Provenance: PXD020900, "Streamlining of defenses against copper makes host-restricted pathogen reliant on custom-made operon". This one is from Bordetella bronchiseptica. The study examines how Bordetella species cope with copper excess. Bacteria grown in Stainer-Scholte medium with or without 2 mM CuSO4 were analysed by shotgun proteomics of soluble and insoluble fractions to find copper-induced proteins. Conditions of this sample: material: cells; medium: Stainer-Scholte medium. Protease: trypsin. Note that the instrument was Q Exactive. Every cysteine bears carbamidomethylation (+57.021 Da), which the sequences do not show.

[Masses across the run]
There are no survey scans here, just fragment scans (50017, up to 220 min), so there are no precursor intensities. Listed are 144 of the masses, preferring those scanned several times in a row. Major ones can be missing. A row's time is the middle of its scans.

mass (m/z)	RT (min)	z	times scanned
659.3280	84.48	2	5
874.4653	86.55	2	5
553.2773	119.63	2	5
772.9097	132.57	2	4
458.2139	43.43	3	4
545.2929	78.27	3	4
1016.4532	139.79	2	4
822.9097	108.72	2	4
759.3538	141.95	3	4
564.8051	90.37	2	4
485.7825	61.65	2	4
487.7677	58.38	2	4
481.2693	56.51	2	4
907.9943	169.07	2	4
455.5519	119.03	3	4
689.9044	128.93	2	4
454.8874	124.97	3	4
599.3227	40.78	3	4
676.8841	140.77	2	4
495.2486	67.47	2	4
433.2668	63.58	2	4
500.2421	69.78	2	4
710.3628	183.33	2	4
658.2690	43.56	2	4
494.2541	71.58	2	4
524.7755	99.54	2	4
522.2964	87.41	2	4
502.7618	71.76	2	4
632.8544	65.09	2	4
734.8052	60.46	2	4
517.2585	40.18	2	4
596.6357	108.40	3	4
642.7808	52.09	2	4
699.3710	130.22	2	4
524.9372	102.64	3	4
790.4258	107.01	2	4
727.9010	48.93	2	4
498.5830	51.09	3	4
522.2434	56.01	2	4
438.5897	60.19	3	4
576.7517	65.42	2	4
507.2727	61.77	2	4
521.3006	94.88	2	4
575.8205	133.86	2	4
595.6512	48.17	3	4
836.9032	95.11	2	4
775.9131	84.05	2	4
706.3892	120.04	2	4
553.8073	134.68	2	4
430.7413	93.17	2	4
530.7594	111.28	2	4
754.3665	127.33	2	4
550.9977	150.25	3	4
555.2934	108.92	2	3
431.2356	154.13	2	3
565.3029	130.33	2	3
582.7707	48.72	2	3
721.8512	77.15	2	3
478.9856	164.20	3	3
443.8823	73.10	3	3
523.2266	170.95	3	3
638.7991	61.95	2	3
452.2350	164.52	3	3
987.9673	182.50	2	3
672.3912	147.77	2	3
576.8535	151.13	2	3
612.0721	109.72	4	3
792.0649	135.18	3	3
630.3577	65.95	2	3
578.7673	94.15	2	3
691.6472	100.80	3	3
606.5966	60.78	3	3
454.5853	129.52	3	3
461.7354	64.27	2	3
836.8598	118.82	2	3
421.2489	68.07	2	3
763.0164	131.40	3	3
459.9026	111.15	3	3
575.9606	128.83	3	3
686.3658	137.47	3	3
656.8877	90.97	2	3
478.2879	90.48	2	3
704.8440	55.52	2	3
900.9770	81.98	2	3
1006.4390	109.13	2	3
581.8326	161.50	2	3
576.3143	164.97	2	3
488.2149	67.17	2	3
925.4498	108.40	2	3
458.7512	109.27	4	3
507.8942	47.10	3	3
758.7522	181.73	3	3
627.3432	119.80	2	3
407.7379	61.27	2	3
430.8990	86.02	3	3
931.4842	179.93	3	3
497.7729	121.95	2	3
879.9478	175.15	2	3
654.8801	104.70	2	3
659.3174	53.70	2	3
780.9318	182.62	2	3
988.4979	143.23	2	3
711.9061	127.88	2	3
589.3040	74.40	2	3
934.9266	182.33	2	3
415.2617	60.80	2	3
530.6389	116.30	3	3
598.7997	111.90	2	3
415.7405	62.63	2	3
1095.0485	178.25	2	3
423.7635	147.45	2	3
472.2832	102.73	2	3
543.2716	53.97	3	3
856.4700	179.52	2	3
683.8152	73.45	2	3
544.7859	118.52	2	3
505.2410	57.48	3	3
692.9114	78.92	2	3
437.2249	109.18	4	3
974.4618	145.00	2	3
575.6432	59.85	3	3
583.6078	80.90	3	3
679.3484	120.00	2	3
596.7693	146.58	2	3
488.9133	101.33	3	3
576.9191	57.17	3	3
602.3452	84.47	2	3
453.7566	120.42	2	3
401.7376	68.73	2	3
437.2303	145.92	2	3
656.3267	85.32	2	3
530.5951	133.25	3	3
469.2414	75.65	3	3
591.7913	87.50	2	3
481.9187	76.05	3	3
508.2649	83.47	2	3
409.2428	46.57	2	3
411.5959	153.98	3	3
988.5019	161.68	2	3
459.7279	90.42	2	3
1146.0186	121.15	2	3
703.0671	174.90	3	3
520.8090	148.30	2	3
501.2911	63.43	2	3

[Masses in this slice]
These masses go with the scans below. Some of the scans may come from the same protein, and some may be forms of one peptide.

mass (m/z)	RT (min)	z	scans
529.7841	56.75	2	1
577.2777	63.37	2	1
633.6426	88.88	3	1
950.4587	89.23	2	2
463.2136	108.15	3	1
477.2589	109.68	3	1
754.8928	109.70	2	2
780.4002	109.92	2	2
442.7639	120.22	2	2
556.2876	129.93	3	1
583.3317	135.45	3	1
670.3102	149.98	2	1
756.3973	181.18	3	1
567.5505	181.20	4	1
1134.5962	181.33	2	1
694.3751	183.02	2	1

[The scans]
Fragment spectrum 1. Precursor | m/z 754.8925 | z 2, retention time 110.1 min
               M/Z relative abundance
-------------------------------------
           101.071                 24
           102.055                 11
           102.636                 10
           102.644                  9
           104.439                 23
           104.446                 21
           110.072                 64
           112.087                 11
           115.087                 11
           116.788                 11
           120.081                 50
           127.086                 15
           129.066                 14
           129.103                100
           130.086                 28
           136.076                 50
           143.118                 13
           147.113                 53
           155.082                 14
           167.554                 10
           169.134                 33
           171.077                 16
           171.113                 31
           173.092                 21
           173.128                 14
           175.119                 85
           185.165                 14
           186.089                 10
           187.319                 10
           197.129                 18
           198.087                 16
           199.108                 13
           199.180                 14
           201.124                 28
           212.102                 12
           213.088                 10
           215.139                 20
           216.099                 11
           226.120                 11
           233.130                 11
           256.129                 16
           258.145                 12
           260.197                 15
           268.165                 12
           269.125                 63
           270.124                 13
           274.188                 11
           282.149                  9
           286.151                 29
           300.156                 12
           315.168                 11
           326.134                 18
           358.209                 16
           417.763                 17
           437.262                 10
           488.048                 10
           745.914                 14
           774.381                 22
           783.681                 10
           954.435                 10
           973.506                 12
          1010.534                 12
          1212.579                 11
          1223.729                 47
Leading candidate: not identified

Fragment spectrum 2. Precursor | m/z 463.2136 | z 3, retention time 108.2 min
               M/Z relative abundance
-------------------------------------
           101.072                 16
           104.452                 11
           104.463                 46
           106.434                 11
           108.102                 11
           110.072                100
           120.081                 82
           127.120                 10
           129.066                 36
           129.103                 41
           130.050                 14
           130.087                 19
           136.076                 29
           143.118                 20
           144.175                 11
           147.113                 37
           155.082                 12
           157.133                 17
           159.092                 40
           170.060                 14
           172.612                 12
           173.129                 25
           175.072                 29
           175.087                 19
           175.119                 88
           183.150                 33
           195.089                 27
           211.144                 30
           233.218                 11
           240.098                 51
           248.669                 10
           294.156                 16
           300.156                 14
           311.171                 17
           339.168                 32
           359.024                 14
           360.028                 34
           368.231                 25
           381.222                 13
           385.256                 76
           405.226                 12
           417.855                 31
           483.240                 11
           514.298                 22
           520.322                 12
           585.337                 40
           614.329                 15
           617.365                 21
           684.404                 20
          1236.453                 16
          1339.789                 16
Leading candidate: no reliable match

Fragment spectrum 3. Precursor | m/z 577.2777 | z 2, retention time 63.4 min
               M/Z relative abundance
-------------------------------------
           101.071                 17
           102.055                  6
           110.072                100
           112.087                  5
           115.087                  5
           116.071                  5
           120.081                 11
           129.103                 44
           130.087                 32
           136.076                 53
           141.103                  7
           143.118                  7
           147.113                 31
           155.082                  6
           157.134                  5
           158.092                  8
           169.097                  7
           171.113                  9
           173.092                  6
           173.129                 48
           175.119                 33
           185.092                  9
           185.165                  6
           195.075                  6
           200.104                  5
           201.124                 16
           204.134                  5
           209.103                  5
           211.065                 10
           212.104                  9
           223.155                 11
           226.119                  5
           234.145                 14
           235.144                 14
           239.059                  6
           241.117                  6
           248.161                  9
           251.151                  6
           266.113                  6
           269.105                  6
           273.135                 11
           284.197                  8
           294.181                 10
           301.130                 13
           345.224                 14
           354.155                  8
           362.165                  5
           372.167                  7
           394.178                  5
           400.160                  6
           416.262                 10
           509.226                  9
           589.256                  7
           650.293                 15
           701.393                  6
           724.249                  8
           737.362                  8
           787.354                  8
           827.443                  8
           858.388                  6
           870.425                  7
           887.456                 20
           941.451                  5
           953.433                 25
Leading candidate: TVSEYNDGIR
How sure: 90%
Other possibilities: none close
Ion assignments: 136.076 = immonium Y, 173.129 = a2, 175.119 = y1, 953.433 = y8, 201.124 = b2, 345.224 = y3, 737.362 = y6, 158.092 = y1-NH3, 102.055 = immonium E, 112.087 = immonium R-NH3

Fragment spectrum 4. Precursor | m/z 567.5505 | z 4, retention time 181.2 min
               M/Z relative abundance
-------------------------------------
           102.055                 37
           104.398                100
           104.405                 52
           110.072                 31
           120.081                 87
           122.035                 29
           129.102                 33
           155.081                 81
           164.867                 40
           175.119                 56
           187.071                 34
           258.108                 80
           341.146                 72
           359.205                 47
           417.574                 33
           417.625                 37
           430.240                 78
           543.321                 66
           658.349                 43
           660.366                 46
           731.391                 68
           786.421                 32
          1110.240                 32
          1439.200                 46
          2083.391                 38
Leading candidate: AQHVEHVLDELLPGADIAPSR
How sure: 90%
Other possibilities: none close
Ion assignments: 430.240 = y4, 341.146 = int PGAD, 543.321 = y5, 175.119 = y1, 359.205 = y3, 658.349 = y6, 102.055 = immonium E, 786.421 = y8, 110.072 = immonium H

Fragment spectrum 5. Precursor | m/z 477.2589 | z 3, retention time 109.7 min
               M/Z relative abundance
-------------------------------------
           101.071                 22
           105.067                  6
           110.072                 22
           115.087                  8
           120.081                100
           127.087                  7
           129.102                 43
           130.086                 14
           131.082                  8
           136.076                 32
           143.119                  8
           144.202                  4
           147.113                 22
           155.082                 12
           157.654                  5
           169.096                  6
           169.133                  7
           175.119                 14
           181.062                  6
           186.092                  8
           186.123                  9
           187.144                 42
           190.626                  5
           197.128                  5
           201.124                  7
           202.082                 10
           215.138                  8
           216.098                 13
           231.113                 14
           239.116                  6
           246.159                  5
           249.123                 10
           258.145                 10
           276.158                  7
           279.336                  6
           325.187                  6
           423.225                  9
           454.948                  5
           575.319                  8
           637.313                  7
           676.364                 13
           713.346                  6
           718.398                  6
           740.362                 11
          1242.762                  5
Leading candidate: no reliable match

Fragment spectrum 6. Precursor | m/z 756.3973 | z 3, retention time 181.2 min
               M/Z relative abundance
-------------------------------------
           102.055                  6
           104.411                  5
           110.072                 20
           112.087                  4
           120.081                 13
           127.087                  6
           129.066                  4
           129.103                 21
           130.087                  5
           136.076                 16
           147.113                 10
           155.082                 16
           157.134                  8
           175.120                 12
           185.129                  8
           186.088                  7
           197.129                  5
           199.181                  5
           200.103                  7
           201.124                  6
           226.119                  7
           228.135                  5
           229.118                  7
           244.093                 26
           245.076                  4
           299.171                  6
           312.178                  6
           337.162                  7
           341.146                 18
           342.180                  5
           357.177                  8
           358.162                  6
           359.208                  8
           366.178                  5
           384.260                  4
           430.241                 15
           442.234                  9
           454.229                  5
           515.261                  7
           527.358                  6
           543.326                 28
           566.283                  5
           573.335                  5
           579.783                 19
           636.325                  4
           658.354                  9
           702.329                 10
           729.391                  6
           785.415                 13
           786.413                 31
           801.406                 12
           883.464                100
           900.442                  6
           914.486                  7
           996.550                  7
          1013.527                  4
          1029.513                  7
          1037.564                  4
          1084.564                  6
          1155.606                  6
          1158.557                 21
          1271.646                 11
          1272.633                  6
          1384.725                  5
The same neutral mass as scan 4, at another charge and at about the same time. Recurring here: scan 4's y1, y3, y4, y5, y6 and y8.
Leading candidate: AQHVEHVLDELLPGADIAPSR
How sure: 99%
Other possibilities: none close
Ion assignments: 883.464 = y9, 786.413 = y8, 543.326 = y5, 1158.557 = b10, 110.072 = immonium H, 579.783 = b10(2+), 341.146 = int PGAD, 155.082 = int PG, 430.241 = y4, 801.406 = b7, 175.120 = y1, 1271.646 = b11, 702.329 = b6, 658.354 = y6, 442.234 = y9(2+), 359.208 = y3, 157.134 = int IA-CO, 185.129 = int IA, 226.119 = int PGA, 996.550 = y10, 1029.513 = b9, 914.486 = b8, 337.162 = b3, 229.118 = int VE, 515.261 = b9(2+), 200.103 = b2, 729.391 = y7, 358.162 = int LDE, 201.124 = int VE-CO, 127.087 = int PG-CO, 102.055 = immonium E, 454.229 = int PGADI, 1384.725 = b12, 342.180 = y3-NH3, 366.178 = int HVE, 112.087 = immonium R-NH3, 245.076 = int DE, 636.325 = b11(2+), 129.066 = int GA
Likely co-fragmented peptide: DQLAAIDPDSLTPR, 2+, precursor 756.39. Ions: 244.093 = b2, 357.177 = b3, 573.335 = y5, 785.415 = y7, 900.442 = y8, 1013.527 = y9, 1084.564 = y10, 1155.606 = y11

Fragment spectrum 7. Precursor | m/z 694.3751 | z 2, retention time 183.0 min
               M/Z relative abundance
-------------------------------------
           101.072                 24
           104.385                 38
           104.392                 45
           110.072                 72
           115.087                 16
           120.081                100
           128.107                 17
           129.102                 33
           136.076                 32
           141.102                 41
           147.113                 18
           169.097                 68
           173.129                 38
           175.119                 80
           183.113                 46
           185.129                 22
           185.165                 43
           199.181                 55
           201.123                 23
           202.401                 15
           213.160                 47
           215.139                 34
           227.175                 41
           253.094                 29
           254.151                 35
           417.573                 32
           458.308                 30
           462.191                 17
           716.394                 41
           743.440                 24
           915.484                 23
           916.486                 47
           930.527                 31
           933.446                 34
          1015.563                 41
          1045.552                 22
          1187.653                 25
Leading candidate: VTAADTIVELAER
How sure: 90%
Other possibilities: none close
Ion assignments: 175.119 = y1, 183.113 = b2-H2O, 716.394 = y6, 173.129 = a2, 254.151 = b3-H2O, 930.527 = y8, 201.123 = b2, 1045.552 = y9

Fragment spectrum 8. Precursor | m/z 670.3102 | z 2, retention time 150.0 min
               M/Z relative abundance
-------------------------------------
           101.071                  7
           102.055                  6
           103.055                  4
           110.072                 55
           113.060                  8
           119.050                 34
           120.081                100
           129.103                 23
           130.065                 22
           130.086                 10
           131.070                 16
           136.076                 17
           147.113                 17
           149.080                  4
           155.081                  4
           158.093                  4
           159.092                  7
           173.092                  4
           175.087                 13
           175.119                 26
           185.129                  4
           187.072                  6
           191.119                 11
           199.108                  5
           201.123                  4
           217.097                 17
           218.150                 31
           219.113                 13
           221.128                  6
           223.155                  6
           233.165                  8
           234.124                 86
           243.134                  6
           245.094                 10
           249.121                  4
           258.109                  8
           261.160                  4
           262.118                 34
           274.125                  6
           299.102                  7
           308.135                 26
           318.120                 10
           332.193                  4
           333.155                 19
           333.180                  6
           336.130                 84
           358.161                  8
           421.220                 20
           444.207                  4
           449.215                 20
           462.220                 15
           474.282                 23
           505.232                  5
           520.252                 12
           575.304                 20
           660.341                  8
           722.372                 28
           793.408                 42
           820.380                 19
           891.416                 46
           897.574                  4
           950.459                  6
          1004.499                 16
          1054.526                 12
Leading candidate: (pyro)-QSHLACADWLR
How sure: 90%
Other possibilities: none close
Ion assignments: 336.130 = b3, 110.072 = immonium H, 891.416 = y7, 175.119 = y1, 308.135 = a3, 474.282 = y3, 421.220 = a4, 449.215 = b4, 820.380 = y6, 1004.499 = y8, 520.252 = b5, 318.120 = b3-H2O, 660.341 = y5, 101.071 = immonium Q, 159.092 = immonium W, 158.093 = y1-NH3

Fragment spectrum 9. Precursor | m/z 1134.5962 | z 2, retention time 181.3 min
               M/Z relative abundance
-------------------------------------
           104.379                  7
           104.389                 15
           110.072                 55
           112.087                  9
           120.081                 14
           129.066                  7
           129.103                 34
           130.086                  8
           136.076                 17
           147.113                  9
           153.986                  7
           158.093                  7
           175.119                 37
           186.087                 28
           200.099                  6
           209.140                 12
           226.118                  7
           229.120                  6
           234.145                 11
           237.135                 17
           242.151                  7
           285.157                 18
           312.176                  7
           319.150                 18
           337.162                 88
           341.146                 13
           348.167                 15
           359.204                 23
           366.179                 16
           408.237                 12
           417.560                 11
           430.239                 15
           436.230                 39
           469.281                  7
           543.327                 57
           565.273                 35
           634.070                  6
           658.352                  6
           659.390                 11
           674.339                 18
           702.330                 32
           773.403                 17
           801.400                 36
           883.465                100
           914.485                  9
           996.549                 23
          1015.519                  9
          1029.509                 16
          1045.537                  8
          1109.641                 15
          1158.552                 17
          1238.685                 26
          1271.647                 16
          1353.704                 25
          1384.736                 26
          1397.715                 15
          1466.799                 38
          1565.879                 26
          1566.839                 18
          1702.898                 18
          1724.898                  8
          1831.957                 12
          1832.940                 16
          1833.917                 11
Leading candidate: AQHVEHVLDELLPGADIAPSR selected as M+1
How sure: 99%
Other possibilities: none close
Ion assignments: 883.465 = y9, 337.162 = b3, 543.327 = y5, 110.072 = immonium H, 436.230 = b4, 1466.799 = y14, 175.119 = y1, 801.400 = b7, 565.273 = b5, 702.330 = b6, 1384.736 = b12, 1238.685 = y12, 1353.704 = y13, 359.204 = y3, 996.549 = y10, 319.150 = b3-H2O, 1702.898 = y16, 674.339 = a6, 1158.552 = b10, 237.135 = int HV, 773.403 = a7, 366.179 = int HVE, 1029.509 = b9, 1271.647 = b11, 430.239 = y4, 348.167 = int HVE-H2O, 1109.641 = y11, 341.146 = int PGAD, 1831.957 = y17, 408.237 = a4, 209.140 = int HV-CO, 914.485 = b8, 112.087 = immonium R-NH3, 158.093 = y1-NH3, 129.066 = int GA, 226.118 = int PGA, 229.120 = int VE, 658.352 = y6

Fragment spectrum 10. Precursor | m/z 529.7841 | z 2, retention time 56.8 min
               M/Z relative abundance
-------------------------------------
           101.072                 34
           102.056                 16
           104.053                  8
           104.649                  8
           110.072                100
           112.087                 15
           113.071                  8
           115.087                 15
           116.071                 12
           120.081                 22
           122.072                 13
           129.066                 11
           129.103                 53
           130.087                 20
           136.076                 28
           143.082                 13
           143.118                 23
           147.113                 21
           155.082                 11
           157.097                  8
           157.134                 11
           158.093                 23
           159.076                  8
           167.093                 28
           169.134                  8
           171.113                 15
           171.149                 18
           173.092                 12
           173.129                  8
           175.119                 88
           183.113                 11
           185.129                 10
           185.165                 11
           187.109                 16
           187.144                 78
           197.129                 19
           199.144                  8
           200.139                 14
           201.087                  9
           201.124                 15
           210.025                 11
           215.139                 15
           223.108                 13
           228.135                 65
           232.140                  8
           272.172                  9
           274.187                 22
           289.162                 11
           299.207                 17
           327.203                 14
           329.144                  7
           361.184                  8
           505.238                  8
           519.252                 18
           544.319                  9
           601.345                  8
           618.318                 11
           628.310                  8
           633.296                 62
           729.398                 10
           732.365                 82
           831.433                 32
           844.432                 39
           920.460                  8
Leading candidate: GGIVVNSAGER
How sure: 99%
Other possibilities: none close
Ion assignments: 175.119 = y1, 732.365 = y7, 228.135 = b3, 633.296 = y6, 831.433 = y8, 158.093 = y1-NH3, 519.252 = y5, 299.207 = a4, 102.056 = immonium E, 112.087 = immonium R-NH3, 327.203 = b4, 200.139 = a3, 361.184 = y3

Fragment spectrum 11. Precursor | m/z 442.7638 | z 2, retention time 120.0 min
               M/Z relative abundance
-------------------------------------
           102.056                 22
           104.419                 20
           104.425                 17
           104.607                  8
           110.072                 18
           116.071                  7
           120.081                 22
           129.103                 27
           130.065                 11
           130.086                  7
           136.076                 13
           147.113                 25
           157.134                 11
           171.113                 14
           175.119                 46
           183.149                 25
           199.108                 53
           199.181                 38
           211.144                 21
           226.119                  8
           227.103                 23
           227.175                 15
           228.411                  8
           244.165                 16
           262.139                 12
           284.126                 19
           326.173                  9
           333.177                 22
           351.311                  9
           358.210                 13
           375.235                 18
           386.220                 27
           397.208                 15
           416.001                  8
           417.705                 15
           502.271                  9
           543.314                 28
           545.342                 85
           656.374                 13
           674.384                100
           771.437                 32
Leading candidate: LPEGLSLR
How sure: 99%
Other possibilities: none close
Ion assignments: 674.384 = y6, 545.342 = y5, 199.108 = int PE-CO, 175.119 = y1, 771.437 = y7, 386.220 = y7(2+), 183.149 = a2, 227.103 = int PE, 102.056 = immonium E, 211.144 = b2, 284.126 = int PEG, 375.235 = y3, 397.208 = b4, 171.113 = int GL, 656.374 = y6-H2O, 358.210 = y3-NH3

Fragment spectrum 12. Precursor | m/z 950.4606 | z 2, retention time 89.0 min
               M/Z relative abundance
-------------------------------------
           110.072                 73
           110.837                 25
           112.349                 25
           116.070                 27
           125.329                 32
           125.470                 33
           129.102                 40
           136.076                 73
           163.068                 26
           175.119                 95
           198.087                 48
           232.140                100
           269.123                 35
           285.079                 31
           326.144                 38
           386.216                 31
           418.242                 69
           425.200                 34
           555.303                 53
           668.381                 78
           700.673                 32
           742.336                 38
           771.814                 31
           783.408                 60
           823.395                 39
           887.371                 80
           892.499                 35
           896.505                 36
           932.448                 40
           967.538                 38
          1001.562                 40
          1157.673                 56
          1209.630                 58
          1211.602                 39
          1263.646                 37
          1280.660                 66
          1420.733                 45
Leading candidate: AAGSQGM(ox)AGGQAIDLHSVGR selected as M+1
How sure: 99%
Other possibilities: none close
Ion assignments: 232.140 = y2, 175.119 = y1, 668.381 = y6, 110.072 = immonium H, 418.242 = y4, 1280.660 = y13, 783.408 = y7, 1209.630 = y12, 555.303 = y5, 1420.733 = y15-CH4SO, 967.538 = y9, 1263.646 = y13-NH3, 896.505 = y8, 269.123 = b4-H2O

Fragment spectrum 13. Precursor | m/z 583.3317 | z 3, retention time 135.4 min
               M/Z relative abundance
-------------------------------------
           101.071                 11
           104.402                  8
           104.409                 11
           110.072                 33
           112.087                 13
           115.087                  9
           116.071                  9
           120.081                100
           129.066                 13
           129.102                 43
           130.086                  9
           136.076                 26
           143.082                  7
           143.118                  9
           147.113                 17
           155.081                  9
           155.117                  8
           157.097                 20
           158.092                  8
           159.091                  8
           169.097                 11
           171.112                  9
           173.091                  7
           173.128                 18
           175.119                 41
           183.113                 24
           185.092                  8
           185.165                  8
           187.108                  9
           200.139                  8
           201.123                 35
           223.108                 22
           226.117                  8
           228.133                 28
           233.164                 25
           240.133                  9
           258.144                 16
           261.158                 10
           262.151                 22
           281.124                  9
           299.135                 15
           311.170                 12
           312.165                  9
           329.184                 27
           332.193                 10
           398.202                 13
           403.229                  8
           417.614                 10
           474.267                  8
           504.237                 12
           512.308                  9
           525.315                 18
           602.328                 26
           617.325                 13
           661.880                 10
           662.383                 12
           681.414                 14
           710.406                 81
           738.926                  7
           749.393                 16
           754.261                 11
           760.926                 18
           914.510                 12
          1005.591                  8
Leading candidate: AGVTPSNVLLDRPVPGR
How sure: 99%
Other possibilities: none close
Ion assignments: 710.406 = b14(2+), 175.119 = y1, 228.133 = b3, 329.184 = b4, 760.926 = y14(2+), 525.315 = y5, 258.144 = int GVT, 299.135 = int PSN, 681.414 = y6, 129.066 = b2, 398.202 = int PSNV, 112.087 = immonium R-NH3, 311.170 = b4-H2O, 662.383 = y12(2+) isotope, 101.071 = a2, 661.880 = y12(2+), 240.133 = int GVT-H2O, 312.165 = y3-NH3, 281.124 = int PSN-H2O, 200.139 = a3, 158.092 = y1-NH3, 1005.591 = y9-NH3

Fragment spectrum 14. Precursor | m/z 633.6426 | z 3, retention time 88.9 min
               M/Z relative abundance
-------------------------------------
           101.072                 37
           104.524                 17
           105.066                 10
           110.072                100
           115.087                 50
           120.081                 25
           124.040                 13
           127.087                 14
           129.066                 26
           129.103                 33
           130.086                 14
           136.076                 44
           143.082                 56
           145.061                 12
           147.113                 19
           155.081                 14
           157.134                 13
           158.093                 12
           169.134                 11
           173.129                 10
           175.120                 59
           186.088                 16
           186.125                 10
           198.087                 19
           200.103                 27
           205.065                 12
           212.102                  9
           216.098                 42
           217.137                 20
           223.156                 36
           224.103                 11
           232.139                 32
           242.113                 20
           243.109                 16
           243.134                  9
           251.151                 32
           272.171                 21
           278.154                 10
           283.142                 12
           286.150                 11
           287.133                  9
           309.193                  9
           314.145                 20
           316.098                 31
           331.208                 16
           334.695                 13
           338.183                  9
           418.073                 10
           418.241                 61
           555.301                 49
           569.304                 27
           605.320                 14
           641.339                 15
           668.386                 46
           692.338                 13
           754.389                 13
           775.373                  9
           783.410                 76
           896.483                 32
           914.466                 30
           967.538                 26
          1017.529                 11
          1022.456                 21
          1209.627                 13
Leading candidate: AAGSQGM(ox)AGGQAIDLHSVGR
How sure: 99%
Other possibilities: none close
Ion assignments: 110.072 = immonium H, 783.410 = y7, 418.241 = y4, 175.120 = y1, 143.082 = b2, 115.087 = a2, 555.301 = y5, 668.386 = y6, 216.098 = int SQ, 101.072 = immonium Q, 223.156 = int LH-CO, 232.139 = y2, 896.483 = y8, 251.151 = int LH, 200.103 = b3, 967.538 = y9, 129.066 = int AG, 314.145 = int AGGQ, 198.087 = int SQ-H2O, 331.208 = y3, 243.109 = int GGQ, 186.088 = int QG, 605.320 = y12(2+), 334.695 = y6(2+), 1209.627 = y12, 205.065 = int GM(ox), 158.093 = y1-NH3, 145.061 = int GS, 278.154 = y5(2+), 338.183 = int LHS, 287.133 = b4

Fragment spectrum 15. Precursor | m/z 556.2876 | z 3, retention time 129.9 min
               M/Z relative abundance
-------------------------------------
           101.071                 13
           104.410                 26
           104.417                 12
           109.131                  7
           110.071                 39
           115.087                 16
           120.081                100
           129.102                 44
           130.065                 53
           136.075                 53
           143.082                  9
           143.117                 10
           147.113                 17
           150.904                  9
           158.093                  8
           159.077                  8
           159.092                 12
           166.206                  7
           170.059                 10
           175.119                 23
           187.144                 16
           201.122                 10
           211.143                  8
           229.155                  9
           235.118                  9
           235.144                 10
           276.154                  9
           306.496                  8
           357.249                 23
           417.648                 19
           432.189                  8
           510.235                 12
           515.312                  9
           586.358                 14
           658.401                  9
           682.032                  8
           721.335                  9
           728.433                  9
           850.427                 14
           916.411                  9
Leading candidate: NPHSGLDFAAAAGTPIK
How sure: 90%
Other possibilities: none close
Ion assignments: 120.081 = immonium F, 129.102 = y1-H2O, 110.071 = immonium H, 357.249 = y3, 147.113 = y1, 586.358 = y6, 728.433 = y8, 721.335 = b7, 515.312 = y5

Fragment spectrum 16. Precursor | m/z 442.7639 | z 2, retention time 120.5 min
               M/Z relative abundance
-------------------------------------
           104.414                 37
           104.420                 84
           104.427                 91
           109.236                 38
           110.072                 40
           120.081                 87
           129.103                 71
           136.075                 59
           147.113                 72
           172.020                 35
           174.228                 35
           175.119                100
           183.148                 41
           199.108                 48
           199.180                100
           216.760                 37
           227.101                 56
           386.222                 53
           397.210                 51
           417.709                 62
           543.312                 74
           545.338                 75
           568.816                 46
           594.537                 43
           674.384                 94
The same precursor as scan 11. Recurring here: scan 11's b4, y1, y5, y6 and y7(2+).
Leading candidate: LPEGLSLR
How sure: 99%
Other possibilities: none close
Ion assignments: 175.119 = y1, 674.384 = y6, 545.338 = y5, 386.222 = y7(2+), 397.210 = b4, 183.148 = a2

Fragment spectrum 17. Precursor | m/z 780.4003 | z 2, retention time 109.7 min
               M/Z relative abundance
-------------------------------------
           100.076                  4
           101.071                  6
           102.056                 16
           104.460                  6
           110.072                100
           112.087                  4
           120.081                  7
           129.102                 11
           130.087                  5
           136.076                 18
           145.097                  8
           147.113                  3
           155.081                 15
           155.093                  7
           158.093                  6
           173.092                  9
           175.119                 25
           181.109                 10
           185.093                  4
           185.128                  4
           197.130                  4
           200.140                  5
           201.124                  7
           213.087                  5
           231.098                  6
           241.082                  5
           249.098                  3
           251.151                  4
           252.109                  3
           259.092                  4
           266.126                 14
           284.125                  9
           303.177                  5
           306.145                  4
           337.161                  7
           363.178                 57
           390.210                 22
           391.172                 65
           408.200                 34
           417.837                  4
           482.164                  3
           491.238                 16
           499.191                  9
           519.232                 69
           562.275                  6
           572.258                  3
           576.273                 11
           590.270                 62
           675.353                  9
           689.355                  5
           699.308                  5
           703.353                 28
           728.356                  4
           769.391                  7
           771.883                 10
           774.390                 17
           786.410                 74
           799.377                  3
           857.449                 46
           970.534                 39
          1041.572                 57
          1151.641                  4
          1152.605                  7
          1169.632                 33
Leading candidate: (pyro)-QAAHQALAPLGESGAR
How sure: 99%
Other possibilities: none close
Ion assignments: 110.072 = immonium H, 786.410 = y8, 519.232 = b5, 391.172 = b4, 590.270 = b6, 1041.572 = y11, 363.178 = a4, 857.449 = y9, 970.534 = y10, 408.200 = int AAHQ, 1169.632 = y12, 703.353 = b7, 175.119 = y1, 390.210 = y4, 774.390 = b8, 102.056 = immonium E, 491.238 = a5, 155.081 = a2, 266.126 = int HQ, 576.273 = y6, 771.883 = p-NH3(2+), 675.353 = a7, 1152.605 = y12-NH3, 337.161 = int AHQ, 769.391 = y8-NH3, 101.071 = immonium Q, 158.093 = y1-NH3, 562.275 = a6, 689.355 = y7, 303.177 = y3, 112.087 = immonium R-NH3, 185.128 = int AL, 572.258 = b6-H2O

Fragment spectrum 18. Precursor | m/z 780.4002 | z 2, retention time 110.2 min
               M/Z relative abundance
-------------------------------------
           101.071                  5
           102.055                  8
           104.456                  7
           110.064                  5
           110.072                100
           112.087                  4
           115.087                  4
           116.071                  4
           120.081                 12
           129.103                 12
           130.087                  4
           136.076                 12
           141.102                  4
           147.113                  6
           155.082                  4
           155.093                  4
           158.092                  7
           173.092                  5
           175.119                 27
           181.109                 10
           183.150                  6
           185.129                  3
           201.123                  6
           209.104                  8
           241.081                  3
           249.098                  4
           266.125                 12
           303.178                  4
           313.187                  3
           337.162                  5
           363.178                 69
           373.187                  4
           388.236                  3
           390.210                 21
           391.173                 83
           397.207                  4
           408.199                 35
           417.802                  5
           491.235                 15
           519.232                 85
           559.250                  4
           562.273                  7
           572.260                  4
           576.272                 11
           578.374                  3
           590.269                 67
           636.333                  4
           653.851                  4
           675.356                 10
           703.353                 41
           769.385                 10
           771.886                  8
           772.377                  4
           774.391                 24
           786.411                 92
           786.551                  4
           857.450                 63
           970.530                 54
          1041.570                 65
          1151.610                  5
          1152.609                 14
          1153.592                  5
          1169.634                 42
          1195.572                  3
The same precursor as scan 17. The peaks in common include that scan's y3, y4, y6, y8, y9, y10, y11 and y12.
Leading candidate: (pyro)-QAAHQALAPLGESGAR
How sure: 99%
Other possibilities: none close
Ion assignments: 110.072 = immonium H, 786.411 = y8, 519.232 = b5, 391.173 = b4, 363.178 = a4, 590.269 = b6, 1041.570 = y11, 857.450 = y9, 970.530 = y10, 1169.634 = y12, 703.353 = b7, 408.199 = int AAHQ, 175.119 = y1, 774.391 = b8, 390.210 = y4, 491.235 = a5, 1152.609 = y12-NH3, 266.125 = int HQ, 576.272 = y6, 181.109 = int AH-CO, 769.385 = y8-NH3, 675.356 = a7, 771.886 = p-NH3(2+), 209.104 = int AH, 102.055 = immonium E, 158.092 = y1-NH3, 562.273 = a6, 337.162 = int AHQ, 1151.610 = y12-H2O, 101.071 = immonium Q, 155.082 = a2, 397.207 = int PLGE, 112.087 = immonium R-NH3, 373.187 = y4-NH3, 653.851 = y13(2+), 572.260 = b6-H2O, 303.178 = y3, 559.250 = y6-NH3, 313.187 = int QAL, 185.129 = int AL

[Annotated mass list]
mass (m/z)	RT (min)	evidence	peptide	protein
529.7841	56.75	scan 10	GGIVVNSAGER	Flavocytochrome c (A0ABR4RBL7)
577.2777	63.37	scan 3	TVSEYNDGIR	Flavocytochrome c (A0ABR4RBL7)
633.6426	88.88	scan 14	AAGSQGM(ox)AGGQAIDLHSVGR	Probable geranyltranstransferase (A0A0H3LU29)
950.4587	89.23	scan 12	AAGSQGM(ox)AGGQAIDLHSVGR selected as M+1	Probable geranyltranstransferase (A0A0H3LU29)
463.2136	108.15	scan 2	no label	-
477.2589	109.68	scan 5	no label	-
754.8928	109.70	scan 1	no label	-
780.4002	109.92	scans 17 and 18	(pyro)-QAAHQALAPLGESGAR	Probable geranyltranstransferase (A0A0H3LU29)
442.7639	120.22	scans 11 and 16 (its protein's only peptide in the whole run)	LPEGLSLR	Probable zinc-binding dehydrogenase (A0A0H3LTD8) (rests on one peptide)
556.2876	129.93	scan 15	NPHSGLDFAAAAGTPIK	Peptidase, M23 family (A0ABR4R9A6)
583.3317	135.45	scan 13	AGVTPSNVLLDRPVPGR	Peptidase, M23 family (A0ABR4R9A6)
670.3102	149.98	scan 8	(pyro)-QSHLACADWLR	Probable geranyltranstransferase (A0A0H3LU29)
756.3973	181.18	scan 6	AQHVEHVLDELLPGADIAPSR	Probable geranyltranstransferase (A0A0H3LU29)
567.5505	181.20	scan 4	AQHVEHVLDELLPGADIAPSR	Probable geranyltranstransferase (A0A0H3LU29)
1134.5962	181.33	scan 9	AQHVEHVLDELLPGADIAPSR selected as M+1	Probable geranyltranstransferase (A0A0H3LU29)
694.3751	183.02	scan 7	VTAADTIVELAER	Flavocytochrome c (A0ABR4RBL7)

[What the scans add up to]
- Scans 3, 7 and 10: 3 peptides of Flavocytochrome c (L490_2886, A0ABR4RBL7). These scans cover residues 266-276, 329-341 and 352-361 of its 460 residues.
- Scans 4, 6, 8, 9, 12, 14, 17 and 18: 4 peptides of Probable geranyltranstransferase (BB1911, A0A0H3LU29). These scans cover residues 3-13, 16-36, 156-175 and 275-290 of its 303 residues.
- Scans 13 and 15: 2 peptides of Peptidase, M23 family (L490_1168, A0ABR4R9A6). These scans cover residues 149-165 and 182-198 of its 286 residues.